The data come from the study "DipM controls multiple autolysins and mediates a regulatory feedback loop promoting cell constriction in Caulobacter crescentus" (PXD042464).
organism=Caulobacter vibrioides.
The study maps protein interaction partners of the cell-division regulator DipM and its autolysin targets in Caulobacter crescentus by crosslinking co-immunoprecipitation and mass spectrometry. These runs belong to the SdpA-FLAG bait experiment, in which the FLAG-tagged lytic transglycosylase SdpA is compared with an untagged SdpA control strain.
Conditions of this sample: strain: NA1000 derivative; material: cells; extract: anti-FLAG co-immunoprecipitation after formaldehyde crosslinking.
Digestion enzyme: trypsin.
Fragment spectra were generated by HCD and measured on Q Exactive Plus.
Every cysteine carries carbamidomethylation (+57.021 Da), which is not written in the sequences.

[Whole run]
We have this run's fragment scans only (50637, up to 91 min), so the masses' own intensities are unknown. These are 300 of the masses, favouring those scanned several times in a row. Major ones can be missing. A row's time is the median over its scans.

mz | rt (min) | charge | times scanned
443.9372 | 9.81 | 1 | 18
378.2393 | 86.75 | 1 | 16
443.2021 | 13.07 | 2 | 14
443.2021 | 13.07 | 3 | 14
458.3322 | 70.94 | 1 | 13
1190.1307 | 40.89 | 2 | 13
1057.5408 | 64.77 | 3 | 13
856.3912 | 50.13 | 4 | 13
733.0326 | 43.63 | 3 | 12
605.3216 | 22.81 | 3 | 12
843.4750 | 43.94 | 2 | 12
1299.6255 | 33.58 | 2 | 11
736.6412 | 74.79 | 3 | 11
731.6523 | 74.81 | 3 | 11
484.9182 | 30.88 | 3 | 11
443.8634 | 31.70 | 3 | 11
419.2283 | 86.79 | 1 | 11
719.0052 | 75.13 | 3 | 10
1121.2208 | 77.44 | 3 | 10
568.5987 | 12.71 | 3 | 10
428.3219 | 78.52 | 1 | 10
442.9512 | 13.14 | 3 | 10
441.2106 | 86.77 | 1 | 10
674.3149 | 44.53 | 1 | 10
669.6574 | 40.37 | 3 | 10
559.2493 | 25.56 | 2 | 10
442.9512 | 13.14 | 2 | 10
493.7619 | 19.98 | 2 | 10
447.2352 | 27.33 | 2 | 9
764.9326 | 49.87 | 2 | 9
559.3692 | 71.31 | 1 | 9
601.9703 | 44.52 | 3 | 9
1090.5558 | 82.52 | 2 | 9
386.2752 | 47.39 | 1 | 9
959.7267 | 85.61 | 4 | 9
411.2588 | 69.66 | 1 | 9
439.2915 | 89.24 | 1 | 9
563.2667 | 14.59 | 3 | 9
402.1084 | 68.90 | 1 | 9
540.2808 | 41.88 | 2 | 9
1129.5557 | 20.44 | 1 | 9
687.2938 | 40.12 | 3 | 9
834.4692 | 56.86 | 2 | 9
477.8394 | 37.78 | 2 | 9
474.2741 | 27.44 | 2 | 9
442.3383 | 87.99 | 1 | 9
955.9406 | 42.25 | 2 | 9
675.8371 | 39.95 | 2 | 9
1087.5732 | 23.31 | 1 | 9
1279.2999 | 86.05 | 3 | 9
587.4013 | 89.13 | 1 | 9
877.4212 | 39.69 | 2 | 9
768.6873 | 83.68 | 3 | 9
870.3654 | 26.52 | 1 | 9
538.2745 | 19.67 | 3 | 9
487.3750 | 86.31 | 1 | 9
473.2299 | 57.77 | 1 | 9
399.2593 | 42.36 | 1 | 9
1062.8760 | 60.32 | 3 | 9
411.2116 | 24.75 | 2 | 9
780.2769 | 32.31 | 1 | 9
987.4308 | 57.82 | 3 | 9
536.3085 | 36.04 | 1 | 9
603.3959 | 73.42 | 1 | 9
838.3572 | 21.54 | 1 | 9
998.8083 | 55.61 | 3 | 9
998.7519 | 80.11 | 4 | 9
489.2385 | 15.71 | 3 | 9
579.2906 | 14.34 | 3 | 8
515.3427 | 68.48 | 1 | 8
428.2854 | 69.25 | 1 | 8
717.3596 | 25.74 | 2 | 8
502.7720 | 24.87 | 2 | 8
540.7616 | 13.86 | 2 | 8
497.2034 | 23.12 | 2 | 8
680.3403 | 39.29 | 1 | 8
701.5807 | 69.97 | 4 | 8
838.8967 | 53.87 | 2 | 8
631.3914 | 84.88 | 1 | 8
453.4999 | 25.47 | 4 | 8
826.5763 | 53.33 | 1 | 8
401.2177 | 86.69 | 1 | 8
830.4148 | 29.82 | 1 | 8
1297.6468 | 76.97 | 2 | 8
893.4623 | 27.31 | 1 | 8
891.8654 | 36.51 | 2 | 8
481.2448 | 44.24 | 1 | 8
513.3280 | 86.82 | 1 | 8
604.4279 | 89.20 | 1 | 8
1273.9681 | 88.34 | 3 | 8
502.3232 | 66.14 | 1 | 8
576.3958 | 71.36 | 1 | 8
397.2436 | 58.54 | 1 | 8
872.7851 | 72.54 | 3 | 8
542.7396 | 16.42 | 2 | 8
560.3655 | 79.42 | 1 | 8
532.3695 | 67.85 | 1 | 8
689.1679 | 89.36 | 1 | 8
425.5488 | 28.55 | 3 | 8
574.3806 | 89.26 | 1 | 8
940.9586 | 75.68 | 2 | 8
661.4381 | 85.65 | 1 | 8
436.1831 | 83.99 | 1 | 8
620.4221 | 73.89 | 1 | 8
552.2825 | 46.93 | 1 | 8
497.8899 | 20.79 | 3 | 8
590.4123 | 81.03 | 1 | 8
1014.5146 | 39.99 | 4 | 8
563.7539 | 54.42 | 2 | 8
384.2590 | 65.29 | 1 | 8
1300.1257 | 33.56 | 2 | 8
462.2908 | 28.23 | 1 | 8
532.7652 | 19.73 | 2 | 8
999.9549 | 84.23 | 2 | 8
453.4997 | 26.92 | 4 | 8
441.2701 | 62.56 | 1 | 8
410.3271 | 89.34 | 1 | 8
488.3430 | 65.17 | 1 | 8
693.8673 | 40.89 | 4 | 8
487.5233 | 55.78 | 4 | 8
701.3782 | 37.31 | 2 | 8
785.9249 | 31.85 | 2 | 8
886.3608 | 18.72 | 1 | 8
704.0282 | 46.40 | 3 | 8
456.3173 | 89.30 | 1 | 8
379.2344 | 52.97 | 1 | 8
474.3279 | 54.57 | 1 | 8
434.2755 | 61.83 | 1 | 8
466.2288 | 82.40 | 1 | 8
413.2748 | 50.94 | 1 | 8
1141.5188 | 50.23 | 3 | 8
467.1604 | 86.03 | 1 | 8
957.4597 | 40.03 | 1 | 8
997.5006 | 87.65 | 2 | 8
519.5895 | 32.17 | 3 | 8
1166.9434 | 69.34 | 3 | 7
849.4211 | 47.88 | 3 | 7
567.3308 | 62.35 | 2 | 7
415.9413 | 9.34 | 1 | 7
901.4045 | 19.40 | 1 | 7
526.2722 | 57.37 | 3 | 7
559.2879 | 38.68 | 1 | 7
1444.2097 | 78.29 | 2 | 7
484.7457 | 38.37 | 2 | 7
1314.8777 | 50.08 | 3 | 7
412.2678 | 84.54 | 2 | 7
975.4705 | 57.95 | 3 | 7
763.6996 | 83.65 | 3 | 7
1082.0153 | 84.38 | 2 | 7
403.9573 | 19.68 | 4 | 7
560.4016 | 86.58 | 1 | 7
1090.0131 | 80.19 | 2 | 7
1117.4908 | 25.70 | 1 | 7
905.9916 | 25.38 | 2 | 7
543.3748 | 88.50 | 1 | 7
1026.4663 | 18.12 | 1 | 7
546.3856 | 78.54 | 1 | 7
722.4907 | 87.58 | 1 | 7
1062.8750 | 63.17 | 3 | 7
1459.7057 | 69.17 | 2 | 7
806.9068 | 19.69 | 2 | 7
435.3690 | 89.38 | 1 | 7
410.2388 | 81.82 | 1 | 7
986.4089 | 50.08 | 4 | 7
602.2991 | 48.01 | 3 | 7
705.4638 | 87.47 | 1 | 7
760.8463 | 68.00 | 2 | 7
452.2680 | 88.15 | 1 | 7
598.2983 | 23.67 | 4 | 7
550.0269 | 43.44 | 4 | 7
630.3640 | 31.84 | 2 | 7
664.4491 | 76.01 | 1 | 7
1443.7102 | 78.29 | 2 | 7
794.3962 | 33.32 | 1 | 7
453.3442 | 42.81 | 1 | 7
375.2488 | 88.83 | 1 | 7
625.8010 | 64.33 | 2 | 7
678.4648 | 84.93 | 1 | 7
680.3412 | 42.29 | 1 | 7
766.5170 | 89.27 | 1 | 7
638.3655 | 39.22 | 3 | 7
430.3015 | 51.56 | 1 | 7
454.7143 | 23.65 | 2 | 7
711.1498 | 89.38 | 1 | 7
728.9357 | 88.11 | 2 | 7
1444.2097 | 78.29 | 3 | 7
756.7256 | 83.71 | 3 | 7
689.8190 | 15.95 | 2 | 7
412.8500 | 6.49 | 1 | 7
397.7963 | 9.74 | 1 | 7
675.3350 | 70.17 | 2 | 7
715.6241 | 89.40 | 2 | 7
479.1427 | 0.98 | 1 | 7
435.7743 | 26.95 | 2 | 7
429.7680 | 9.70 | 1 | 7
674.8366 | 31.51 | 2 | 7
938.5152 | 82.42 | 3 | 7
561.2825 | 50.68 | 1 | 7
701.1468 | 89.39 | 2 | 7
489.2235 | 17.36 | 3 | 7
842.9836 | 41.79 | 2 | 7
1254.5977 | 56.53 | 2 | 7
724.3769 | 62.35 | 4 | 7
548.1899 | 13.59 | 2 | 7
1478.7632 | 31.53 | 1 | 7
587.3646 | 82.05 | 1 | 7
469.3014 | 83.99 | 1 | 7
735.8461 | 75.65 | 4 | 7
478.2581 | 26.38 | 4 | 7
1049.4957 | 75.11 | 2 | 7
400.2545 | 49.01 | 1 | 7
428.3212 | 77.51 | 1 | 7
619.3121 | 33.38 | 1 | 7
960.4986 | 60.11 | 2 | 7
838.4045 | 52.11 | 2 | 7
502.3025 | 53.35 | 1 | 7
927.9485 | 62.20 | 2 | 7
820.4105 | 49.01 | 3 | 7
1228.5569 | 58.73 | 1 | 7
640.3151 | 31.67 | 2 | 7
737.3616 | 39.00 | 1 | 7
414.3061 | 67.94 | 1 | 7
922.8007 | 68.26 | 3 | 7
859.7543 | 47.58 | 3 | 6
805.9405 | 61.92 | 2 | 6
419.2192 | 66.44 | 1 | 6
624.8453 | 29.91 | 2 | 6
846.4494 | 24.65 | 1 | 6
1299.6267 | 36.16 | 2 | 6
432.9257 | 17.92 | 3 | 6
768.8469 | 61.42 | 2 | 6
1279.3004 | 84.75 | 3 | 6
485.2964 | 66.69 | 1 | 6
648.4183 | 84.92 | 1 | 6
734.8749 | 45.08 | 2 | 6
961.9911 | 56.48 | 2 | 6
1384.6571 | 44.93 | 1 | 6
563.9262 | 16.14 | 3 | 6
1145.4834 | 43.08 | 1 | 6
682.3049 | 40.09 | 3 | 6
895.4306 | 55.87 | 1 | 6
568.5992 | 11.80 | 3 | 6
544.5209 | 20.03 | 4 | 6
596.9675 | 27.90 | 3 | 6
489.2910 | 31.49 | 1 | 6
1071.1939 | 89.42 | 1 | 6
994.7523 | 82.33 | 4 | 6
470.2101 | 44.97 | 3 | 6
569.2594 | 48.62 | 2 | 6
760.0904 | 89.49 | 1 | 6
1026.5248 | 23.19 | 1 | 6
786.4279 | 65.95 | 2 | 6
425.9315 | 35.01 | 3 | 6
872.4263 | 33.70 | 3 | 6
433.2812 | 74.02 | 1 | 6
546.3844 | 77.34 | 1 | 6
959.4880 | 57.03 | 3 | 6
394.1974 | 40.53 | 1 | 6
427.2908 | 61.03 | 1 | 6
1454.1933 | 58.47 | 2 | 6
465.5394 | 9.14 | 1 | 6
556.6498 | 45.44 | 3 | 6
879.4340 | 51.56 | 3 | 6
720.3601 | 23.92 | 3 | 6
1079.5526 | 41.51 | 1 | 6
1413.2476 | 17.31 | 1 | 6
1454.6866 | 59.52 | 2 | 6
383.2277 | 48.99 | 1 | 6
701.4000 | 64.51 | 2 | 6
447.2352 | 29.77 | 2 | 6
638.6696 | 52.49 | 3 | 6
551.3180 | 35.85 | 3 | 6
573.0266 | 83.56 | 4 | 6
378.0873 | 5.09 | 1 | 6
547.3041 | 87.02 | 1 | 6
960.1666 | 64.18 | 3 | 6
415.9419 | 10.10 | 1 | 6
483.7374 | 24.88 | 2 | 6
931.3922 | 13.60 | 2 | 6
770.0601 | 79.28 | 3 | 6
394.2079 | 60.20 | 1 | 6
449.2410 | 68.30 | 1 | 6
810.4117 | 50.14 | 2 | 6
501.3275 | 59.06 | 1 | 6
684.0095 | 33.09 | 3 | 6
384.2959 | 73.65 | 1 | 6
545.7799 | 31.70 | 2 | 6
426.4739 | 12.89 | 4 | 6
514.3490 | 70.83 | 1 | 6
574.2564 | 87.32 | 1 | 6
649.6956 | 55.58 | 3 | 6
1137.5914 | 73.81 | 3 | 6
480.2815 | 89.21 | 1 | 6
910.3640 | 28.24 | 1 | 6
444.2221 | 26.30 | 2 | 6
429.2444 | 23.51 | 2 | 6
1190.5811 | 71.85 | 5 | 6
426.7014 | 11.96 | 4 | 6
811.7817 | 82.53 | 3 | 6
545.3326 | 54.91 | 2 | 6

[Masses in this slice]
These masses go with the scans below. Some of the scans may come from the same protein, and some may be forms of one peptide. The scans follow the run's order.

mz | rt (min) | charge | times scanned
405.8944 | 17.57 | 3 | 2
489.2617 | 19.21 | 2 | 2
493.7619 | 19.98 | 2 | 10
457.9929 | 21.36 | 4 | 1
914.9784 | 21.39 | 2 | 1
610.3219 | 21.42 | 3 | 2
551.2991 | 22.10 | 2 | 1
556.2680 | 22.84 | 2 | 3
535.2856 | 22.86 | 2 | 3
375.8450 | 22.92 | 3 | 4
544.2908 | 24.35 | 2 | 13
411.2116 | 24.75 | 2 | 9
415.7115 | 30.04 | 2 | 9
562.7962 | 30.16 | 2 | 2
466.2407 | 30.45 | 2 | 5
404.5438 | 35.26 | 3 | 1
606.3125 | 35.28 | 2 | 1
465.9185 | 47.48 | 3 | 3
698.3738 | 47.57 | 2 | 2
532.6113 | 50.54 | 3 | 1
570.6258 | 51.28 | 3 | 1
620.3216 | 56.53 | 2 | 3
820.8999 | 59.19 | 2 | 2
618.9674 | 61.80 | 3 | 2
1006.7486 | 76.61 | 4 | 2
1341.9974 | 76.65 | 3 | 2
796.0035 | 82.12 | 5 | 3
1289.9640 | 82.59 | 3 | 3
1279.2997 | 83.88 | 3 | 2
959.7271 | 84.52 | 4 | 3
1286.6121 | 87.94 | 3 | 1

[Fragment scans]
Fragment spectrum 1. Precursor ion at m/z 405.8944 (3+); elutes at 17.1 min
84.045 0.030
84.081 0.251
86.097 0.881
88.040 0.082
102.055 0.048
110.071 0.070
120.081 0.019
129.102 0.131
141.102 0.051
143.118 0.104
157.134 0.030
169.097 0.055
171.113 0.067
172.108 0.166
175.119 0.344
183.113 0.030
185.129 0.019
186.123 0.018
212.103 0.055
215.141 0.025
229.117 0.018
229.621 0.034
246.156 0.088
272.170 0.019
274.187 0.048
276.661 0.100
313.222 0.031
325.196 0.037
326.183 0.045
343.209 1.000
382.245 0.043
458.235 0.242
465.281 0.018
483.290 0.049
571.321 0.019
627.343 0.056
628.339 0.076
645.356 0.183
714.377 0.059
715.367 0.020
Peak labels:
imm K-NH3: 84.08
imm L/I: 86.10
imm D: 88.04
int(PA-CO): 141.10
int(GL-CO): 143.12
int(AL-CO): 157.13
int(PA): 169.10
int(GL): 171.11
y3²⁺: 172.11
y1: 175.12
b2-NH3: 183.11
int(AL): 185.13
int(LD): 229.12
y4²⁺: 229.62
y2: 246.16
b3: 313.22
y3-H2O: 325.20
y3-NH3: 326.18
y3: 343.21
b4-H2O: 382.25
y4: 458.24
b5-H2O: 483.29
y5: 571.32
b7-H2O: 627.34
y6: 628.34
b7: 645.36
y7: 715.37
Suggested sequence: KALSTSGLDPAR
Posterior probability: 99%

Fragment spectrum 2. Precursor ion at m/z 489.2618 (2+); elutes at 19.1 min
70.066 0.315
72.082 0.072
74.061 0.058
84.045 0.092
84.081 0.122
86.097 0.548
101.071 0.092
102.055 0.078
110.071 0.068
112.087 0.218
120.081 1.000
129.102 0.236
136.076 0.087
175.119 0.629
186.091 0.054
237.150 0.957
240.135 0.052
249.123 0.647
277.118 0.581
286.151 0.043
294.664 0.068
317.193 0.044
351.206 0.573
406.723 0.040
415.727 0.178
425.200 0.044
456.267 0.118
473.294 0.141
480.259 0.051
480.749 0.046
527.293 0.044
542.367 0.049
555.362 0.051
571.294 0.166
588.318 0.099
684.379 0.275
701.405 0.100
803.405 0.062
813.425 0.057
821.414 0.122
Peak labels:
imm E-H2O: 84.05
imm L/I: 86.10
imm E: 102.06
imm R-NH3: 112.09
imm F: 120.08
y1: 175.12
y4²⁺: 237.15
a2: 249.12
b2: 277.12
y5-NH3²⁺: 286.15
y5²⁺: 294.66
y6²⁺: 351.21
y7-H2O²⁺: 406.72
y7²⁺: 415.73
y4-NH3: 456.27
y4: 473.29
p-H2O²⁺: 480.26
p-NH3²⁺: 480.75
y5-NH3: 571.29
y5: 588.32
y6-NH3: 684.38
y6: 701.41
b7: 803.41
y7-NH3: 813.43
Suggested sequence: FELDAARR
Posterior probability: 99%

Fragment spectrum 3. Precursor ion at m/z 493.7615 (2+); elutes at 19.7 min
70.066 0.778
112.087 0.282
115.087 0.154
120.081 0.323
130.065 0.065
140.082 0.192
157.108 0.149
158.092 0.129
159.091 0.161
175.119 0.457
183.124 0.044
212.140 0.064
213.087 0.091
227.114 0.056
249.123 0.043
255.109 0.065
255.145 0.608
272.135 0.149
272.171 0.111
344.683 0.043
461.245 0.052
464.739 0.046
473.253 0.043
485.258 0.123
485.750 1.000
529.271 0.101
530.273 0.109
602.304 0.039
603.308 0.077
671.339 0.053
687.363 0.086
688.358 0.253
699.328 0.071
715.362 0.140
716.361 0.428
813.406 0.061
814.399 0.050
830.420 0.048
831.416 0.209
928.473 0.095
Peak labels:
imm P: 70.07
imm R-NH3: 112.09
y1-H2O: 157.11
y1-NH3: 158.09
imm W: 159.09
y1: 175.12
b2-NH3: 255.11
y2-NH3: 255.15
b2: 272.14
y2: 272.17
b5: 529.27
y5: 602.30
y7: 830.42
Suggested sequence: RDLSGWPR
Posterior probability: 99%

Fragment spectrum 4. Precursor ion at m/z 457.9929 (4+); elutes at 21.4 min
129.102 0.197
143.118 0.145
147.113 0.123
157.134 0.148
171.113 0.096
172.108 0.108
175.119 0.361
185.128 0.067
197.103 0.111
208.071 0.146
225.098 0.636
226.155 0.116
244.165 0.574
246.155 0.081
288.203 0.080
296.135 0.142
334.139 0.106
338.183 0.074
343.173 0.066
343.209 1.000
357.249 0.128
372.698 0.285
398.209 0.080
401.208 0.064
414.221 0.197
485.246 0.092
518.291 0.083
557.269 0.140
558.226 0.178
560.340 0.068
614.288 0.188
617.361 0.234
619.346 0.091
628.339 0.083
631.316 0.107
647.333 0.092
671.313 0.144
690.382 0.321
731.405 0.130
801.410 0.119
Compared with scan 1, the neutral mass is about 613.28 Da heavier. Shared peaks include that scan's y1, y2, y3, y3²⁺ and y6.
Peak labels:
y3²⁺: 172.11
y1: 175.12
y2: 246.16
b3: 343.17
y3: 343.21
b8-H2O²⁺: 398.21
b12³⁺: 401.21
b5: 485.25
b6: 614.29
y6: 628.34
Suggested sequence: RDAAAEKALSTSGLDPAR
Posterior probability: 90%

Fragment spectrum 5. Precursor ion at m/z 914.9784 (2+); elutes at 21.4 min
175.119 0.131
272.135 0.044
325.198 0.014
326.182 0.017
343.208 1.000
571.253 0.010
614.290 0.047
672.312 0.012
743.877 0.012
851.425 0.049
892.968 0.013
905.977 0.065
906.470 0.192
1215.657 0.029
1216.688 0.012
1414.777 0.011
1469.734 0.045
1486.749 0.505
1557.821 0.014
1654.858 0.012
The same neutral mass as scan 4, in a different charge state and at about the same time. Shared peaks include scan 4's b6, y1 and y3.
Peak labels:
y1: 175.12
b2: 272.14
y3-H2O: 325.20
y3-NH3: 326.18
y3: 343.21
b6: 614.29
b15²⁺: 743.88
p-H2O²⁺: 905.98
p-NH3²⁺: 906.47
b15-NH3: 1469.73
b15: 1486.75
y16: 1557.82
Suggested sequence: RDAAAEKALSTSGLDPAR
Posterior probability: 60%

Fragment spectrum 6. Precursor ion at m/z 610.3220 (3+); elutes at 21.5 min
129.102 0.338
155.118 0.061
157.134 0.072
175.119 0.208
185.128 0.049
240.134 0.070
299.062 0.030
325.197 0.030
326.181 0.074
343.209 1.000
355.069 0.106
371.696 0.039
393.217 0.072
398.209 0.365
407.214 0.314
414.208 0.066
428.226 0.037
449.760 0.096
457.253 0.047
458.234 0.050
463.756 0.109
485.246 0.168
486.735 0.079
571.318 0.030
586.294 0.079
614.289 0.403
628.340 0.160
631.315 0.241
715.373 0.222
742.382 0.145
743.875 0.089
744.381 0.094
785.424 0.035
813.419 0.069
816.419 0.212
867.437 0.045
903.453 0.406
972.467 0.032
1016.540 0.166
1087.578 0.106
The same neutral mass as scan 4, at another charge and at about the same time. Recurring here: scan 4's b5, b6, y1, y3 and y6.
Peak labels:
int(AL-CO): 157.13
y1: 175.12
int(AL): 185.13
y3-H2O: 325.20
y3-NH3: 326.18
y3: 343.21
b7²⁺: 371.70
b8-H2O²⁺: 398.21
b8²⁺: 407.21
b4: 414.21
a5: 457.25
y4: 458.23
b9²⁺: 463.76
b5: 485.25
y5: 571.32
a6: 586.29
b6: 614.29
y6: 628.34
y7: 715.37
b7: 742.38
b15²⁺: 743.88
b15²⁺ iso1: 744.38
a8: 785.42
b8: 813.42
y8: 816.42
y9: 903.45
y10: 1016.54
y11: 1087.58
Suggested sequence: RDAAAEKALSTSGLDPAR
Posterior probability: 99%

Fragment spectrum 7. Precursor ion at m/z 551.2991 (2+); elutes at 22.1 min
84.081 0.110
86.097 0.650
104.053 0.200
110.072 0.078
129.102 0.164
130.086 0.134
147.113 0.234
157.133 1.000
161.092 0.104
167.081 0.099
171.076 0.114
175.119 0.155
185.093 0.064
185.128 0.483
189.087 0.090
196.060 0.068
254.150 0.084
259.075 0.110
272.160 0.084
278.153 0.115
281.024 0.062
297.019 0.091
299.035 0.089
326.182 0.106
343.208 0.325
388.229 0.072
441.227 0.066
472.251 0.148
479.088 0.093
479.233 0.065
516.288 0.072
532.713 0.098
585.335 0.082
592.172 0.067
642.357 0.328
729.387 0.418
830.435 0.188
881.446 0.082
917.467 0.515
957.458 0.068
Peak labels: no ion series assigned
Suggested sequence: no peptide assigned

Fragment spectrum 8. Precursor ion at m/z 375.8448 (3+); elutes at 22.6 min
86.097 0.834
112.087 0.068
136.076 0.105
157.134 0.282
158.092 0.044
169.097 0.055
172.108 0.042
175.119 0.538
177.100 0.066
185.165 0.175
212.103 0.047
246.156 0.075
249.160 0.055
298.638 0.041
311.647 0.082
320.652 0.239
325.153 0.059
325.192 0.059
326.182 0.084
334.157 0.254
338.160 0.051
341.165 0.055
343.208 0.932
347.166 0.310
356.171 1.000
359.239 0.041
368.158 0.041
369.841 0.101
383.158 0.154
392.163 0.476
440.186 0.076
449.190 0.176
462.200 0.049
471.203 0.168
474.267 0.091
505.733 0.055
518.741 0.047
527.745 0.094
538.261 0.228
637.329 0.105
Relative to scan 1, this peptide measures about 90.15 Da lighter. The peaks in common include that scan's y1, y2, y3 and y3²⁺.
Peak labels:
imm L/I: 86.10
imm R-NH3: 112.09
a2: 157.13
y1-NH3: 158.09
int(PA): 169.10
y3²⁺: 172.11
y1: 175.12
y2: 246.16
y3-NH3: 326.18
y3: 343.21
y7-H2O²⁺: 368.16
p-H2O³⁺: 369.84
y9-H2O²⁺: 462.20
y9²⁺: 471.20
y10-H2O²⁺: 518.74
y10²⁺: 527.75
Suggested sequence: ALSTSGLDPAR + a calcium ion in place of two protons (+37.947 Da) (site open)
Posterior probability: 90%

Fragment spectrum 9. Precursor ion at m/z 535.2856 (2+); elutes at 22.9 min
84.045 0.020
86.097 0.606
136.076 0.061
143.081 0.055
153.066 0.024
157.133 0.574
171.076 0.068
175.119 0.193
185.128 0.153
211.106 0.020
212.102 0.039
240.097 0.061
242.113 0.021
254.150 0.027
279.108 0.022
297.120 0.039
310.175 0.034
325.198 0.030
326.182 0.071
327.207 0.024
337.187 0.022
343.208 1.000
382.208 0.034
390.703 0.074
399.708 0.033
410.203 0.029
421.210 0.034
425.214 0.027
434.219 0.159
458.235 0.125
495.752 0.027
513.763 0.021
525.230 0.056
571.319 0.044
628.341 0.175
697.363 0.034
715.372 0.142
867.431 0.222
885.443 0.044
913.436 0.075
Compared with scan 1, the neutral mass is about 146.10 Da lighter. The peaks in common include scan 1's y1, y3, y4, y5, y6 and y7.
Peak labels:
imm L/I: 86.10
int(ST(-18.01)-CO): 143.08
int(ST(-18.01)-H2O): 153.07
a2: 157.13
int(ST(-18.01)): 171.08
y1: 175.12
b2: 185.13
b3-H2O: 254.15
y3-H2O: 325.20
y3-NH3: 326.18
b4-H2O: 337.19
y3: 343.21
y8-H2O²⁺: 390.70
y8²⁺: 399.71
y9-H2O²⁺: 434.22
y4: 458.24
y5: 571.32
y6: 628.34
y7-H2O: 697.36
y7: 715.37
y9-H2O: 867.43
y9: 885.44
Suggested sequence: ALST(-18.01)SGLDPAR
Posterior probability: 85%

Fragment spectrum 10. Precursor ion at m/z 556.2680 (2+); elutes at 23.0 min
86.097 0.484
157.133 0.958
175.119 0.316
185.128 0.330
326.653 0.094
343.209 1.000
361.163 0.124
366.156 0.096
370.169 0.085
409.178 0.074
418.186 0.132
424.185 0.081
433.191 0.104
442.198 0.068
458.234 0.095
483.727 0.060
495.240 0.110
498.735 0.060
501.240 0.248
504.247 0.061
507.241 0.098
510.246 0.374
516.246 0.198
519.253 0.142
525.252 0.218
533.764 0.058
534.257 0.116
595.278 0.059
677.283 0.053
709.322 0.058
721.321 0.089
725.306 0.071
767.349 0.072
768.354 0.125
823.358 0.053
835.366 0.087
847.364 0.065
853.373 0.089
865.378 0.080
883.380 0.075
Against scan 9, this peptide measures about 41.96 Da heavier. The peaks in common include that scan's b2, y1 and y3.
Peak labels:
imm L/I: 86.10
a2: 157.13
y1: 175.12
b2: 185.13
y6²⁺: 326.65
y3: 343.21
y7-H2O²⁺: 361.16
y7²⁺: 370.17
y5: 595.28
y7-H2O: 721.32
y8-NH3: 823.36
Suggested sequence: ALSTSGLDPAR with an aluminium ion in place of three protons (+23.958 Da); the site is not settled
Posterior probability: 90%

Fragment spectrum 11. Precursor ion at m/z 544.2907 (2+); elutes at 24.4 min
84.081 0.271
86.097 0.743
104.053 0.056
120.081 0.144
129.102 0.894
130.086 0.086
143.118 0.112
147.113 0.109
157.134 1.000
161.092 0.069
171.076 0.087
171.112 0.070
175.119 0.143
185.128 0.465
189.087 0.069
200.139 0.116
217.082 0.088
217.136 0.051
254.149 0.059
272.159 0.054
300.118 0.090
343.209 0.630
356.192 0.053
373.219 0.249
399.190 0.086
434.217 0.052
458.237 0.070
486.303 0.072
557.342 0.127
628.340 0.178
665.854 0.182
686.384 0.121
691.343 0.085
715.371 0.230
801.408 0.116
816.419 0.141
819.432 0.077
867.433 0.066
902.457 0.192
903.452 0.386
Relative to scan 9, this peptide measures about 18.01 Da heavier. Recurring here: scan 9's b2, y1, y3, y4, y6 and y7. Shifted by that mass: that scan's y9 to 903.45.
Peak labels:
imm L/I: 86.10
int(GL-CO): 143.12
a2: 157.13
int(ST-CO): 161.09
int(ST-H2O): 171.08
int(GL): 171.11
y1: 175.12
b2: 185.13
int(ST): 189.09
b3-H2O: 254.15
b3: 272.16
y3: 343.21
y4: 458.24
y6: 628.34
y7: 715.37
y8: 816.42
y9: 903.45
Suggested sequence: ALSTSGLDPAR
Posterior probability: 99%

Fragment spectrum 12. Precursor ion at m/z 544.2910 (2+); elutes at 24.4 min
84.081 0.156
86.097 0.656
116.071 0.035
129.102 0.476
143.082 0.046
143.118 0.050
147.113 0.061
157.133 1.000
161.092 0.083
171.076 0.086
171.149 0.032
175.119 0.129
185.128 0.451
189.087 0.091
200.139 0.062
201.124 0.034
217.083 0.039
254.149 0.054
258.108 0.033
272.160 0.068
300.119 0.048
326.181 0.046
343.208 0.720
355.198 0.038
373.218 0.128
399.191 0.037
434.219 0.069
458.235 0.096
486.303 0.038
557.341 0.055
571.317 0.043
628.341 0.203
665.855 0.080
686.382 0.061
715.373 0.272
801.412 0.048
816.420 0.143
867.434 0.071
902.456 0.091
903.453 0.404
The same precursor as scan 11 and at about the same time. The peaks in common include scan 11's b3, y1, y3, y4, y6, y7, y8 and y9.
Peak labels:
imm L/I: 86.10
a2: 157.13
int(ST-CO): 161.09
int(ST-H2O): 171.08
y1: 175.12
b2: 185.13
int(ST): 189.09
int(LS): 201.12
b3-H2O: 254.15
b3: 272.16
y3-NH3: 326.18
y3: 343.21
b4-H2O: 355.20
y4: 458.24
y5: 571.32
y6: 628.34
y7: 715.37
y8: 816.42
y9: 903.45
Suggested sequence: ALSTSGLDPAR
Posterior probability: 99%

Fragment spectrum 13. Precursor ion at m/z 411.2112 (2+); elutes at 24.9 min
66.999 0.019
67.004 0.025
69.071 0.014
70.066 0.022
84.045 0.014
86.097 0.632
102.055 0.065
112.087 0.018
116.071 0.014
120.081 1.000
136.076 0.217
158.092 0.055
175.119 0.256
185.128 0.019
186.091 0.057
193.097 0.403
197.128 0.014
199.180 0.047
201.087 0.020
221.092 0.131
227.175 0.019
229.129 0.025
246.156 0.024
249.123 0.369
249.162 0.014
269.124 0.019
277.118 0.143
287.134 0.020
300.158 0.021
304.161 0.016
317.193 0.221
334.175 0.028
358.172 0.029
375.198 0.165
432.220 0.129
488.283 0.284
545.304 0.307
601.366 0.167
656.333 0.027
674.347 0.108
Relative to scan 2, the neutral mass is about 156.10 Da lighter. Recurring here: that scan's b2 and y1. Moved by the same mass: scan 2's y4 to 317.19 (y3 here), y5 to 432.22 (y4 here), y6 to 545.30 (y5 here).
Peak labels:
imm E-H2O: 84.05
imm L/I: 86.10
imm E: 102.06
imm R-NH3: 112.09
imm F: 120.08
y1-NH3: 158.09
y1: 175.12
y2-NH3: 229.13
y2: 246.16
a2: 249.12
b2: 277.12
int(LDA): 300.16
y3: 317.19
y4: 432.22
y5: 545.30
y6-H2O: 656.33
y6: 674.35
Suggested sequence: FELDAAR
Posterior probability: 99%

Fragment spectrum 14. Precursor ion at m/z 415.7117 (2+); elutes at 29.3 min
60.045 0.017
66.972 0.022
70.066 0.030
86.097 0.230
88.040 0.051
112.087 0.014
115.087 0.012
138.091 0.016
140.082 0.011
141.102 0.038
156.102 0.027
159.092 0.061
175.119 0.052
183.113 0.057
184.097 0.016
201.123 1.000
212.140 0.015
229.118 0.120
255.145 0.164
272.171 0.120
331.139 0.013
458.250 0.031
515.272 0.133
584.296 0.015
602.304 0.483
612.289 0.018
Compared with scan 3, the neutral mass is about 156.10 Da lighter. The peaks in common include scan 3's y1, y2 and y5.
Peak labels:
imm S: 60.05
imm P: 70.07
imm L/I: 86.10
a1: 88.04
imm R-NH3: 112.09
imm W: 159.09
y1: 175.12
a2: 201.12
b2: 229.12
y2-NH3: 255.15
y2: 272.17
int(SGW): 331.14
y3: 458.25
y4: 515.27
y5-H2O: 584.30
y5: 602.30
Suggested sequence: DLSGWPR
Posterior probability: 99%

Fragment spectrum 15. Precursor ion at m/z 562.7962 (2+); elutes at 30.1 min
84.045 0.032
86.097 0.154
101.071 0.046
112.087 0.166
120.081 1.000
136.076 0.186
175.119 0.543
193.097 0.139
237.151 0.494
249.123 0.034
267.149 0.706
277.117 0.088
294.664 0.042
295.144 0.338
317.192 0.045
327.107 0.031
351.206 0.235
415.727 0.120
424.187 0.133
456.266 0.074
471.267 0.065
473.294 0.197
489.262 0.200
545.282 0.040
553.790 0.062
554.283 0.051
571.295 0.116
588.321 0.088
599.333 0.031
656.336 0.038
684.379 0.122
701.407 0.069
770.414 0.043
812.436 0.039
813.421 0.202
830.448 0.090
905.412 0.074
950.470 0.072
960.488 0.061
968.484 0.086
Relative to scan 2, the neutral mass is about 147.07 Da heavier. The peaks in common include that scan's y1, y4, y4²⁺, y5, y5²⁺, y6, y6²⁺ and y7²⁺. Moved by the same mass: that scan's b2 to 424.19 (b3 here), b7 to 950.47 (b8 here).
Peak labels:
imm E-H2O: 84.05
imm L/I: 86.10
imm R-NH3: 112.09
imm F: 120.08
y1: 175.12
y4²⁺: 237.15
int(FE-CO): 249.12
a2: 267.15
int(FE): 277.12
y5²⁺: 294.66
b2: 295.14
y6²⁺: 351.21
y7²⁺: 415.73
b3: 424.19
y4-NH3: 456.27
y4: 473.29
y8²⁺: 489.26
p-H2O²⁺: 553.79
p-NH3²⁺: 554.28
y5-NH3: 571.30
y5: 588.32
y6-NH3: 684.38
y6: 701.41
y7-H2O: 812.44
y7-NH3: 813.42
y7: 830.45
b8: 950.47
y8-NH3: 960.49
Suggested sequence: FFELDAARR
Posterior probability: 99%

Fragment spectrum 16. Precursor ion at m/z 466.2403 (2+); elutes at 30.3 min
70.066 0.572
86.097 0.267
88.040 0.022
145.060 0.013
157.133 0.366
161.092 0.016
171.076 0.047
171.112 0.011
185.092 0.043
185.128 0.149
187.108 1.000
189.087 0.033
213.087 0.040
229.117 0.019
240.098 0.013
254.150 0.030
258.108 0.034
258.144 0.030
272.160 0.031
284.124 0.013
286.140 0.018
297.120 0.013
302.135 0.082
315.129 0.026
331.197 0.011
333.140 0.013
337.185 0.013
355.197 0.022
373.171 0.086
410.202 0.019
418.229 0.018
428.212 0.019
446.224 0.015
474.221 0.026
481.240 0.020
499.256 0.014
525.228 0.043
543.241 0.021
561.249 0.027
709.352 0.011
Compared with scan 11, this peptide measures about 156.10 Da lighter. Shared peaks include that scan's b2 and b3. Shifted by that mass: that scan's y3 to 187.11 (y2 here), y4 to 302.14 (y3 here).
Peak labels:
imm P: 70.07
imm L/I: 86.10
imm D: 88.04
int(SG): 145.06
a2: 157.13
int(ST-CO): 161.09
int(ST-H2O): 171.08
int(GL): 171.11
int(DP-CO): 185.09
b2: 185.13
y2: 187.11
int(ST): 189.09
int(DP): 213.09
int(LD): 229.12
b3-H2O: 254.15
int(SGL): 258.14
b3: 272.16
y3-H2O: 284.12
int(GLD): 286.14
y3: 302.14
int(STSG): 333.14
b4-H2O: 355.20
int(SGLD): 373.17
b6-H2O: 499.26
Suggested sequence: ALSTSGLDPA
Posterior probability: 50%

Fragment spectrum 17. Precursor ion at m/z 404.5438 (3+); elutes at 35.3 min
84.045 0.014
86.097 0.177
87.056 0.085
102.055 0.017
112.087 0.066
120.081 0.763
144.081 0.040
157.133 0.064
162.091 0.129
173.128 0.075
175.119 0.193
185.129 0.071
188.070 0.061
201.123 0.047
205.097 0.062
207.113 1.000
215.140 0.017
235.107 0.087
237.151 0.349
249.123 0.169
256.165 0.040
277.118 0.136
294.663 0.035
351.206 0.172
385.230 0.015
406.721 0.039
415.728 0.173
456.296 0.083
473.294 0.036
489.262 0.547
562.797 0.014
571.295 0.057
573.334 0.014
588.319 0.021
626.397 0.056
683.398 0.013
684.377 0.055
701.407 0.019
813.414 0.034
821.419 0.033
Compared with scan 15, the neutral mass is about 87.03 Da heavier. Recurring here: that scan's y4, y4²⁺, y5, y5²⁺, y6, y6²⁺, y7²⁺ and y8²⁺.
Peak labels:
imm E-H2O: 84.05
imm L/I: 86.10
imm E: 102.06
imm R-NH3: 112.09
imm F: 120.08
y1: 175.12
a2: 207.11
b2: 235.11
y4²⁺: 237.15
int(FE-CO): 249.12
int(FE): 277.12
y5²⁺: 294.66
y6²⁺: 351.21
y3-NH3: 385.23
y7-H2O²⁺: 406.72
y7²⁺: 415.73
y4: 473.29
y8²⁺: 489.26
y9²⁺: 562.80
y5-NH3: 571.30
y5: 588.32
y6-H2O: 683.40
y6-NH3: 684.38
y6: 701.41
y7-NH3: 813.41
Suggested sequence: SFFELDAARR
Posterior probability: 99%

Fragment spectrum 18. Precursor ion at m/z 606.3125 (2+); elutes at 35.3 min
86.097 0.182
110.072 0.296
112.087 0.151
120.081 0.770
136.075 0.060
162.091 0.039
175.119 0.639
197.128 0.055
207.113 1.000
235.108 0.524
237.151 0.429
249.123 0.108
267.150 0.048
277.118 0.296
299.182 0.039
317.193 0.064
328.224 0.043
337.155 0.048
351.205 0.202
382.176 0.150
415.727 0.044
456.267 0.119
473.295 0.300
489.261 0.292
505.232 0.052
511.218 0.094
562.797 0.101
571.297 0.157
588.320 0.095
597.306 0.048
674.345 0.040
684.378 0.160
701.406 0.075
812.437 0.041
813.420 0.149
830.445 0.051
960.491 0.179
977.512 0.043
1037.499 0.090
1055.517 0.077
Same neutral mass as scan 17, at another charge and at about the same time. Shared peaks include that scan's y1, y4, y5, y6, y6²⁺, y7²⁺, y8²⁺ and y9²⁺.
Peak labels:
imm L/I: 86.10
imm R-NH3: 112.09
imm F: 120.08
y1: 175.12
a2: 207.11
b2: 235.11
int(FE-CO): 249.12
int(FE): 277.12
int(AAR): 299.18
y6²⁺: 351.21
b3: 382.18
y7²⁺: 415.73
y4-NH3: 456.27
y4: 473.30
y8²⁺: 489.26
int(FELD): 505.23
b4: 511.22
y9²⁺: 562.80
y5-NH3: 571.30
y5: 588.32
p-H2O²⁺: 597.31
y6-NH3: 684.38
y6: 701.41
y7-H2O: 812.44
y7-NH3: 813.42
y7: 830.45
y8-NH3: 960.49
y8: 977.51
b9: 1037.50
Suggested sequence: SFFELDAARR
Posterior probability: 99%

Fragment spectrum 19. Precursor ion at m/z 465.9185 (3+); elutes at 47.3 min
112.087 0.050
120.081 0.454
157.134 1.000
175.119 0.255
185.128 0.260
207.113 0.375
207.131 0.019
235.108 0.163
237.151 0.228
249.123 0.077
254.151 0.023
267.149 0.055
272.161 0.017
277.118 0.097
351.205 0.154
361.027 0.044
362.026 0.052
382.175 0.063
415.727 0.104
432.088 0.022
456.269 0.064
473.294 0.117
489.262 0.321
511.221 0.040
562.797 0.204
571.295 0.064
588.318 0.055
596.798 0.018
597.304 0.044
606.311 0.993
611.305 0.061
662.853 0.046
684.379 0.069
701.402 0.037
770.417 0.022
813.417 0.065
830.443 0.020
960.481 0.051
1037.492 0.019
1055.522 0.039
Relative to scan 18, this peptide measures about 184.12 Da heavier. The peaks in common include that scan's y4, y5, y6, y6²⁺, y7, y7²⁺, y8²⁺ and y9²⁺.
Peak labels:
imm R-NH3: 112.09
imm F: 120.08
a2: 157.13
y1: 175.12
b2: 185.13
int(SF-CO): 207.11
int(SF): 235.11
y4²⁺: 237.15
int(FE-CO): 249.12
b3-H2O: 254.15
b3: 272.16
int(FE): 277.12
y6²⁺: 351.21
int(SFF): 382.18
y7²⁺: 415.73
y4-NH3: 456.27
y4: 473.29
y8²⁺: 489.26
int(SFFE): 511.22
y9²⁺: 562.80
y5-NH3: 571.30
y5: 588.32
y10-H2O²⁺: 597.30
y10²⁺: 606.31
y11²⁺: 662.85
y6-NH3: 684.38
y6: 701.40
y7-NH3: 813.42
y7: 830.44
y8-NH3: 960.48
Suggested sequence: ALSFFELDAARR
Posterior probability: 99%

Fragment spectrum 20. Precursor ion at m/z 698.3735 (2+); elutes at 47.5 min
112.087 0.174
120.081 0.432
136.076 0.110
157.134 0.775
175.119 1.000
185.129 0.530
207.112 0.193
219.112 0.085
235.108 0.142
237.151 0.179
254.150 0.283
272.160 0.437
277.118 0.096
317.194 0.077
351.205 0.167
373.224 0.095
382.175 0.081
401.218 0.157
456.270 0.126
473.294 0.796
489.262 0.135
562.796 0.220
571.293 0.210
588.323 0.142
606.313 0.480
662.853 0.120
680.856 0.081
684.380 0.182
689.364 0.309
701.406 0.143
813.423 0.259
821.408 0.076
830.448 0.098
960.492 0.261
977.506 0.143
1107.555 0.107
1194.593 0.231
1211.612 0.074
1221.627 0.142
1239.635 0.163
Same neutral mass as scan 19, in a different charge state and at about the same time. The peaks in common include that scan's y5, y6, y6²⁺, y7, y8²⁺, y9²⁺, y10²⁺ and y11²⁺.
Peak labels:
imm R-NH3: 112.09
imm F: 120.08
a2: 157.13
y1: 175.12
b2: 185.13
int(SF-CO): 207.11
int(SF): 235.11
b3-H2O: 254.15
b3: 272.16
int(FE): 277.12
y6²⁺: 351.21
int(SFF): 382.18
b4-H2O: 401.22
y4-NH3: 456.27
y4: 473.29
y8²⁺: 489.26
y9²⁺: 562.80
y5-NH3: 571.29
y5: 588.32
y10²⁺: 606.31
y11²⁺: 662.85
y6-NH3: 684.38
p-H2O²⁺: 689.36
y6: 701.41
y7-NH3: 813.42
y7: 830.45
y8-NH3: 960.49
y9-NH3: 1107.56
y10-NH3: 1194.59
y10: 1211.61
b11: 1221.63
Suggested sequence: ALSFFELDAARR
Posterior probability: 99%

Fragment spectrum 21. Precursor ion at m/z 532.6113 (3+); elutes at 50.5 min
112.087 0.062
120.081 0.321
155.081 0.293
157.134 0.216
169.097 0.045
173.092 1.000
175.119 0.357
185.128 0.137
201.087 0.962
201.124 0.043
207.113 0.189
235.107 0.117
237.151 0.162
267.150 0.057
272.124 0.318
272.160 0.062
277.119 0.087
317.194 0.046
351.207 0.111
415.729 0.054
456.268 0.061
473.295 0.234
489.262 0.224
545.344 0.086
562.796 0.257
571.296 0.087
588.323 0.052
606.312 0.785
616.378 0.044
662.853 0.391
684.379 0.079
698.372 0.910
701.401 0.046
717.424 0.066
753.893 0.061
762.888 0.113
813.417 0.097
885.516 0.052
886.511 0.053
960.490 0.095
Against scan 19, this peptide measures about 200.08 Da heavier. The peaks in common include scan 19's y5, y6, y6²⁺, y7²⁺, y8²⁺, y9²⁺, y10²⁺ and y11²⁺.
Peak labels:
imm R-NH3: 112.09
imm F: 120.08
int(AL-CO): 157.13
a2: 173.09
y1: 175.12
int(AL): 185.13
b2: 201.09
int(LS): 201.12
int(SF-CO): 207.11
int(SF): 235.11
y4²⁺: 237.15
b3: 272.12
int(ALS): 272.16
int(FE): 277.12
y6²⁺: 351.21
y7²⁺: 415.73
y4-NH3: 456.27
y4: 473.30
y8²⁺: 489.26
y9²⁺: 562.80
y5-NH3: 571.30
y5: 588.32
y10²⁺: 606.31
y11²⁺: 662.85
y6-NH3: 684.38
y12²⁺: 698.37
y6: 701.40
y13-H2O²⁺: 753.89
y13²⁺: 762.89
y7-NH3: 813.42
y8-NH3: 960.49
Suggested sequence: AEALSFFELDAARR
Posterior probability: 99%

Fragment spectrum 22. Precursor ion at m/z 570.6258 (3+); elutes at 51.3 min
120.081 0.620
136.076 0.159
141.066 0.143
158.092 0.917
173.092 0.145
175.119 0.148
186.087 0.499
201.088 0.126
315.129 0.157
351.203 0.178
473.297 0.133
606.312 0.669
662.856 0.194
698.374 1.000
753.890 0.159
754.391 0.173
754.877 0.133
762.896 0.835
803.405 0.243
Relative to scan 21, this peptide measures about 114.04 Da heavier. The peaks in common include that scan's y1, y4, y6²⁺, y10²⁺, y11²⁺, y12²⁺ and y13²⁺. Moved by the same mass: scan 21's b2 to 315.13 (b3 here).
Peak labels:
imm F: 120.08
a2: 158.09
int(AE-CO): 173.09
y1: 175.12
b2: 186.09
int(AE): 201.09
b3: 315.13
y6²⁺: 351.20
y4: 473.30
y10²⁺: 606.31
y11²⁺: 662.86
y12²⁺: 698.37
y13-H2O²⁺: 753.89
y13-H2O²⁺ iso1: 754.39
y13²⁺: 762.90
Suggested sequence: NAEALSFFELDAARR
Posterior probability: 99%

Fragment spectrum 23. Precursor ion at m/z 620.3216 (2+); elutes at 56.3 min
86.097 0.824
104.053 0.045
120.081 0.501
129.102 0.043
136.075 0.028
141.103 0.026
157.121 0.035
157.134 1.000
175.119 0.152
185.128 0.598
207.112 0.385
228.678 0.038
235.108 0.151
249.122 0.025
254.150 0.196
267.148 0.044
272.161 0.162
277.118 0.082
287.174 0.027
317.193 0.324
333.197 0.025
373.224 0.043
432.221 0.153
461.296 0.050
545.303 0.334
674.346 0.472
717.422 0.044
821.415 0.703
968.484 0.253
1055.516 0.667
Compared with scan 20, the neutral mass is about 156.10 Da lighter. Shared peaks include scan 20's b2, b3 and y1. Moved by the same mass: that scan's y4 to 317.19 (y3 here), y5 to 432.22 (y4 here), y6 to 545.30 (y5 here), y7 to 674.35 (y6 here), y10 to 1055.52 (y9 here).
Peak labels:
imm L/I: 86.10
imm F: 120.08
a2: 157.13
y1: 175.12
b2: 185.13
int(SF-CO): 207.11
int(SF): 235.11
int(FE-CO): 249.12
b3-H2O: 254.15
b3: 272.16
int(FE): 277.12
y3: 317.19
y4: 432.22
y5: 545.30
y6: 674.35
y7: 821.42
y8: 968.48
y9: 1055.52
Suggested sequence: ALSFFELDAAR
Posterior probability: 99%

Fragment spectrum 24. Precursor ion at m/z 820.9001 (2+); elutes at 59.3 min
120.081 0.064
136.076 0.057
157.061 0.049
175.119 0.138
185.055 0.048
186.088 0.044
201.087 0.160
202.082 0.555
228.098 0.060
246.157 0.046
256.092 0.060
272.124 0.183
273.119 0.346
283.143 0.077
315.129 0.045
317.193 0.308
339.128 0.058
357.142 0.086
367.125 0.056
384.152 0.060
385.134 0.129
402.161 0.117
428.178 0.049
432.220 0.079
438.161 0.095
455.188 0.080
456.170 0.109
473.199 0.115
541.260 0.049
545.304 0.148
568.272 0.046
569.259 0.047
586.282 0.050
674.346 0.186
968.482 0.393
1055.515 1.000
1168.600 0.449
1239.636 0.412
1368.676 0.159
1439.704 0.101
Against scan 23, the neutral mass is about 401.16 Da heavier. Recurring here: scan 23's y1, y3, y4, y5, y6, y8 and y9. Moved by the same mass: scan 23's b2 to 586.28 (b6 here).
Peak labels:
imm F: 120.08
y1: 175.12
b2-NH3: 185.06
int(NA): 186.09
int(AE): 201.09
b2: 202.08
y2: 246.16
b3-NH3: 256.09
int(AEA): 272.12
b3: 273.12
int(NAE): 315.13
y3: 317.19
b4-H2O: 384.15
b4-NH3: 385.13
b4: 402.16
y4: 432.22
b5-H2O: 455.19
b5-NH3: 456.17
b5: 473.20
y5: 545.30
b6-H2O: 568.27
b6-NH3: 569.26
b6: 586.28
y6: 674.35
y8: 968.48
y9: 1055.52
y10: 1168.60
y11: 1239.64
y12: 1368.68
y13: 1439.70
Suggested sequence: SNAEALSFFELDAAR
Posterior probability: 99%

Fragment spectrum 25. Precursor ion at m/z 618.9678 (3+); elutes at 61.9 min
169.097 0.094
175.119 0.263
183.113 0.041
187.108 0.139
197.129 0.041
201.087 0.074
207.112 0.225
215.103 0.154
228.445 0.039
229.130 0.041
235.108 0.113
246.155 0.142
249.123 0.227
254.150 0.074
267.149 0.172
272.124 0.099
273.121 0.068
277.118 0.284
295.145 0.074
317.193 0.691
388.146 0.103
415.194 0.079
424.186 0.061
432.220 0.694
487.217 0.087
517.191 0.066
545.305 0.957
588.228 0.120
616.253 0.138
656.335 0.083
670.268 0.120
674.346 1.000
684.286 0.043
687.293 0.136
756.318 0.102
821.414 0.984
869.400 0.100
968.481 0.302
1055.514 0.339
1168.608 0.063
Against scan 24, the neutral mass is about 214.10 Da heavier. The peaks in common include scan 24's y2, y3, y4, y5, y6, y8, y9 and y10. Moved by the same mass: that scan's b3 to 487.22 (b5 here), b4 to 616.25 (b6 here), b5 to 687.29 (b7 here).
Peak labels:
y1: 175.12
a2: 187.11
int(AE): 201.09
int(SF-CO): 207.11
b2: 215.10
y2-NH3: 229.13
int(SF): 235.11
y2: 246.16
int(FE-CO): 249.12
int(FF-CO): 267.15
int(AEA): 272.12
int(SNA): 273.12
int(FE): 277.12
int(FF): 295.15
y3: 317.19
int(DSNA): 388.15
y4-NH3: 415.19
int(FFE): 424.19
y4: 432.22
b5: 487.22
y5: 545.31
b6: 616.25
y6-H2O: 656.34
b7-NH3: 670.27
y6: 674.35
b7: 687.29
y7: 821.41
b9-H2O: 869.40
y8: 968.48
y9: 1055.51
y10: 1168.61
Suggested sequence: VDSNAEALSFFELDAAR
Posterior probability: 99%

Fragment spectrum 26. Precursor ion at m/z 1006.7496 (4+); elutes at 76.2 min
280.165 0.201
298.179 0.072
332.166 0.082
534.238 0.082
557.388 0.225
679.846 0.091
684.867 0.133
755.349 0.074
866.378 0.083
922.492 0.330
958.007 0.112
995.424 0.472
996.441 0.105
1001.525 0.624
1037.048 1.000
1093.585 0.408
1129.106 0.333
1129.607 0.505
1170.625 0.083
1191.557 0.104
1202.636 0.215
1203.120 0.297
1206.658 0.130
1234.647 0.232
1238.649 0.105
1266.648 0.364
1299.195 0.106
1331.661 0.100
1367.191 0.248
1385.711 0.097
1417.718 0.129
Peak labels:
int(M(+15.99)AL): 332.17
b4: 534.24
y4: 557.39
y12²⁺: 684.87
b8: 866.38
y16²⁺: 922.49
y17²⁺: 958.01
b9: 995.42
y18²⁺: 1001.53
y19²⁺: 1037.05
y20²⁺: 1093.59
y21²⁺: 1129.11
y21²⁺ iso1: 1129.61
y22-CH4SO²⁺: 1170.63
b11: 1191.56
y22²⁺: 1202.64
y24-CH4SO²⁺: 1234.65
y24²⁺: 1266.65
Suggested sequence: MIAW(+31.99)FGGAEPVTAEGAM(+15.99)ALASAYQAIGQNPQATDLIRR
Posterior probability: 30%
Runners-up: M(+31.99)IAWFGGAEPVTAEGAM(+15.99)ALASAYQAIGQNPQATDLIRR (10%)

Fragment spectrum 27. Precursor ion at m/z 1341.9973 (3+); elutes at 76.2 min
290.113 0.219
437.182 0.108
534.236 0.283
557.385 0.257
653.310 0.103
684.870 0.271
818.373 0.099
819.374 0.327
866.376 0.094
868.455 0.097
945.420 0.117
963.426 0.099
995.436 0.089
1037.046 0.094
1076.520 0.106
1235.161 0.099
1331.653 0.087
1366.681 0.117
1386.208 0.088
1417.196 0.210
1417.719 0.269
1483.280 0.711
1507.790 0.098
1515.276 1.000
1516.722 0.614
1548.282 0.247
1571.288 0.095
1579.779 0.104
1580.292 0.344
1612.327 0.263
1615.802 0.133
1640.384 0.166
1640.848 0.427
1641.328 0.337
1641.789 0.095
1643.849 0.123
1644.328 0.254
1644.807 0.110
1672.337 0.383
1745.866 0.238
Peak labels:
int(AW(+31.99)F): 437.18
b4: 534.24
y4: 557.39
y12²⁺: 684.87
b8: 866.38
b9: 995.44
y19²⁺: 1037.05
y26²⁺: 1366.68
y27²⁺: 1417.20
y29-CH4SO²⁺: 1483.28
y29²⁺: 1515.28
y30-NH3²⁺: 1571.29
y30²⁺: 1579.78
y30²⁺ iso1: 1580.29
y32²⁺: 1643.85
y33²⁺: 1672.34
y34²⁺: 1745.87
Suggested sequence: MIAW(+31.99)FGGAEPVTAEGAM(+15.99)ALASAYQAIGQNPQATDLIRR
Posterior probability: 30%
Runners-up: M(+31.99)IAWFGGAEPVTAEGAM(+15.99)ALASAYQAIGQNPQATDLIRR (5%)

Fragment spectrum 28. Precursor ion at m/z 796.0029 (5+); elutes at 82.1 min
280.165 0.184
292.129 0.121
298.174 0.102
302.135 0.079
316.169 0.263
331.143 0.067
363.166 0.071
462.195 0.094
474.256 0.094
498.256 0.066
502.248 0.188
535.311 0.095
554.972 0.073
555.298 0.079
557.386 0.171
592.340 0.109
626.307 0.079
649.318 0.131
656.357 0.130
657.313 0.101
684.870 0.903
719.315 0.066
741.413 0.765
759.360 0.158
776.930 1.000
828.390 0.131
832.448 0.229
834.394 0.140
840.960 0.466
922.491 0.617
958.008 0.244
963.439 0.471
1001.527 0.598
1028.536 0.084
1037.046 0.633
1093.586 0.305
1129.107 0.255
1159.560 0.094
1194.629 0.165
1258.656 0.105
Peak labels:
int(PVT-H2O): 280.17
int(YQ): 292.13
int(PVT): 298.17
int(TAE): 302.14
b3: 316.17
int(GAMA): 331.14
int(AYQ): 363.17
a4: 474.26
int(PVTAE): 498.26
b4: 502.25
y9²⁺: 535.31
y4: 557.39
b5: 649.32
y11²⁺: 656.36
y12²⁺: 684.87
y13²⁺: 741.41
y14²⁺: 776.93
y15-NH3²⁺: 832.45
b8: 834.39
y15²⁺: 840.96
y16²⁺: 922.49
y17²⁺: 958.01
b9: 963.44
y18²⁺: 1001.53
y19-NH3²⁺: 1028.54
y19²⁺: 1037.05
y20²⁺: 1093.59
y21²⁺: 1129.11
b11: 1159.56
y22²⁺: 1194.63
y24²⁺: 1258.66
Suggested sequence: MIAWFGGAEPVTAEGAMALASAYQAIGQNPQATDLIRR
Posterior probability: 99%

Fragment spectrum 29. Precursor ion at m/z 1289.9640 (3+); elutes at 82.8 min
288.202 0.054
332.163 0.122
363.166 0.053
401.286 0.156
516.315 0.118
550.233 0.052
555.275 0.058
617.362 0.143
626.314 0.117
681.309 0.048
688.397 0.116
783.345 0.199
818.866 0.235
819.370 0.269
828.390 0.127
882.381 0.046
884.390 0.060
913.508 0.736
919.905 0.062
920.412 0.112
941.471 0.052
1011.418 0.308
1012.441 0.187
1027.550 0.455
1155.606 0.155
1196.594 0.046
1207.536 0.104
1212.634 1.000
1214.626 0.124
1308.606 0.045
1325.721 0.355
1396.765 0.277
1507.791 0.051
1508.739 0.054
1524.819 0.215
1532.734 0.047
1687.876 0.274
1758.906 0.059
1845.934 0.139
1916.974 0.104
Peak labels:
y2: 288.20
b3: 332.16
int(AYQ): 363.17
y3: 401.29
y4: 516.32
b4: 550.23
int(PVTAEG): 555.28
y5: 617.36
int(PQATDL): 626.31
y6: 688.40
b8: 882.38
y8: 913.51
b9: 1011.42
y9: 1027.55
y10: 1155.61
b11: 1207.54
y11: 1212.63
b12: 1308.61
y12: 1325.72
y13: 1396.77
y14-NH3: 1507.79
y14: 1524.82
y15: 1687.88
y16: 1758.91
y17: 1845.93
y18: 1916.97
Suggested sequence: M(+15.99)IAW(+31.99)FGGAEPVTAEGAMALASAYQAIGQNPQATDLIR
Posterior probability: 90%

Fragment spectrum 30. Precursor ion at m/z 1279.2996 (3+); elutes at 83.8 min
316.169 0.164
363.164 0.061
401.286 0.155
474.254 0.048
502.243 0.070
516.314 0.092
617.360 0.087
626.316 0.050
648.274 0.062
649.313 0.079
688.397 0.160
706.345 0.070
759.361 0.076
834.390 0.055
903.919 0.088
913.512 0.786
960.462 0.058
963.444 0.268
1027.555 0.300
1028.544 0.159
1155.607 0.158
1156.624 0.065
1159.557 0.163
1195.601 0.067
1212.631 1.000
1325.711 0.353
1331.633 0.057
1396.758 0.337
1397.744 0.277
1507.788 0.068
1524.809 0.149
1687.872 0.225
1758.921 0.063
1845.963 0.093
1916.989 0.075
Compared with scan 29, this peptide measures about 31.99 Da lighter. Recurring here: that scan's y11, y12, y13, y14, y15, y16, y17 and y18.
Peak labels:
b3: 316.17
int(AYQ): 363.16
y3: 401.29
a4: 474.25
b4: 502.24
y4: 516.31
y5: 617.36
int(PQATDL): 626.32
b5: 649.31
y6: 688.40
b6: 706.35
b8: 834.39
y8: 913.51
b9: 963.44
y9: 1027.56
y10: 1155.61
b11: 1159.56
y11-NH3: 1195.60
y11: 1212.63
y12: 1325.71
b13: 1331.63
y13: 1396.76
y14-NH3: 1507.79
y14: 1524.81
y15: 1687.87
y16: 1758.92
y17: 1845.96
y18: 1916.99
Suggested sequence: MIAWFGGAEPVTAEGAM(+15.99)ALASAYQAIGQNPQATDLIR
Posterior probability: 99%

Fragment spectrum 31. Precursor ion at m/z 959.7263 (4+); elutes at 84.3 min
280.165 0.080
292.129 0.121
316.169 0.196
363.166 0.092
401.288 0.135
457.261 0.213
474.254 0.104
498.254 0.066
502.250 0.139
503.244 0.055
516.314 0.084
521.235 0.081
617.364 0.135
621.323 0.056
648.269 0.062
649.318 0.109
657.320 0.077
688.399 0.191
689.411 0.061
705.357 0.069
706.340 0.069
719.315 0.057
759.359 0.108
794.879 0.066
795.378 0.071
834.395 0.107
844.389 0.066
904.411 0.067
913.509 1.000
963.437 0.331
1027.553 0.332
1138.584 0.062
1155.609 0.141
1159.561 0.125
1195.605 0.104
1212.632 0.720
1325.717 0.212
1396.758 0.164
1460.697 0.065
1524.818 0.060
The same neutral mass as scan 30, at another charge. Shared peaks include scan 30's y6, y8, y9, y10, y11, y12, y13 and y14.
Peak labels:
int(YQ): 292.13
b3: 316.17
int(AYQ): 363.17
y3: 401.29
y8²⁺: 457.26
a4: 474.25
int(PVTAE): 498.25
b4: 502.25
y4: 516.31
y5: 617.36
a5: 621.32
b5: 649.32
y6: 688.40
b6: 706.34
b8: 834.40
y8: 913.51
b9: 963.44
y9: 1027.55
y10-NH3: 1138.58
y10: 1155.61
b11: 1159.56
y11-NH3: 1195.61
y11: 1212.63
y12: 1325.72
y13: 1396.76
b14: 1460.70
y14: 1524.82
Suggested sequence: MIAWFGGAEPVTAEGAM(+15.99)ALASAYQAIGQNPQATDLIR
Posterior probability: 99%

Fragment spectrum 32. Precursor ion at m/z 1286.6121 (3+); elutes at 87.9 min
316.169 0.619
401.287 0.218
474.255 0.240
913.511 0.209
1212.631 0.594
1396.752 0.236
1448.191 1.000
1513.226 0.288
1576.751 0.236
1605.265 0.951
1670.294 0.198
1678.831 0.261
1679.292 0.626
Peak labels:
b3: 316.17
y3: 401.29
y8: 913.51
y11: 1212.63
y13: 1396.75
y28²⁺: 1448.19
y31²⁺: 1576.75
y32²⁺: 1605.27
y33-NH3²⁺: 1670.29
Suggested sequence: MIAWFGGAEPVTAEGAMALASAYQAIGQNPQATDLIR and a calcium ion in place of two protons (+37.947 Da), position not fixed by the fragments
Posterior probability: 40%

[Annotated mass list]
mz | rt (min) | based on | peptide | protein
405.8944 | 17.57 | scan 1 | KALSTSGLDPAR | sdpA
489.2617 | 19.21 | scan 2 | FELDAARR | sdpA
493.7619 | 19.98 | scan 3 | RDLSGWPR | sdpA
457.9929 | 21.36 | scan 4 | RDAAAEKALSTSGLDPAR | sdpA
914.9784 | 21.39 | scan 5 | RDAAAEKALSTSGLDPAR (uncertain) | sdpA, if the peptide is right
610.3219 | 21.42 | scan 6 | RDAAAEKALSTSGLDPAR | sdpA
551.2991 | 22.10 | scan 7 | unknown | -
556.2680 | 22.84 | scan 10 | ALSTSGLDPAR and an aluminium ion in place of three protons (+23.958 Da), position not fixed by the fragments | sdpA
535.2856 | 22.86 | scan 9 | ALST(-18.01)SGLDPAR | sdpA
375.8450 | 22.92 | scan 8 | ALSTSGLDPAR + a calcium ion in place of two protons (+37.947 Da) (site open) | sdpA
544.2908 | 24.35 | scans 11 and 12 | ALSTSGLDPAR | sdpA
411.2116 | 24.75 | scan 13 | FELDAAR | sdpA
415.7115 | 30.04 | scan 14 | DLSGWPR | sdpA
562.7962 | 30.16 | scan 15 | FFELDAARR | sdpA
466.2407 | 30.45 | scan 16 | ALSTSGLDPA (uncertain) | sdpA, if the peptide is right
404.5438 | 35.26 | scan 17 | SFFELDAARR | sdpA
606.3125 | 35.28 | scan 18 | SFFELDAARR | sdpA
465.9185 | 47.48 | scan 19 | ALSFFELDAARR | sdpA
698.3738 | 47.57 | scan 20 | ALSFFELDAARR | sdpA
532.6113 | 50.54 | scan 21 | AEALSFFELDAARR | sdpA
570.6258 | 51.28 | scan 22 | NAEALSFFELDAARR | sdpA
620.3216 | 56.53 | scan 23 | ALSFFELDAAR | sdpA
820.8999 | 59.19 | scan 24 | SNAEALSFFELDAAR | sdpA
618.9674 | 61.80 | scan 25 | VDSNAEALSFFELDAAR | sdpA
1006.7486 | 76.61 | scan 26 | MIAW(+31.99)FGGAEPVTAEGAM(+15.99)ALASAYQAIGQNPQATDLIRR (only a guess) | sdpA, if the peptide is right
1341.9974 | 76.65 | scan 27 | MIAW(+31.99)FGGAEPVTAEGAM(+15.99)ALASAYQAIGQNPQATDLIRR (only a guess) | sdpA, if the peptide is right
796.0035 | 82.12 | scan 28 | MIAWFGGAEPVTAEGAMALASAYQAIGQNPQATDLIRR | sdpA
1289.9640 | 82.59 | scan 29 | M(+15.99)IAW(+31.99)FGGAEPVTAEGAMALASAYQAIGQNPQATDLIR | sdpA
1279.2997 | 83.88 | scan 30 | MIAWFGGAEPVTAEGAM(+15.99)ALASAYQAIGQNPQATDLIR | sdpA
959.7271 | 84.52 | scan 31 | MIAWFGGAEPVTAEGAM(+15.99)ALASAYQAIGQNPQATDLIR | sdpA
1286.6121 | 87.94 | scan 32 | MIAWFGGAEPVTAEGAMALASAYQAIGQNPQATDLIR, carrying a calcium ion in place of two protons (+37.947 Da) at an undetermined site (only a guess) | sdpA, if the peptide is right

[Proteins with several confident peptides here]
- Scans 1, 2, 3, 4, 6, 8, 9, 10, 11, 12, 13, 14, 15, 17, 18, 19, 20, 21, 22, 23, 24, 25, 28, 29, 30 and 31: 17 peptides of Soluble lytic murein transglycosylase SdpA (sdpA, A0A0H3C7P1). These scans cover residues 95-119 and 123-178 of its 699 residues. Scans 5, 16, 26, 27 and 32 may belong here too.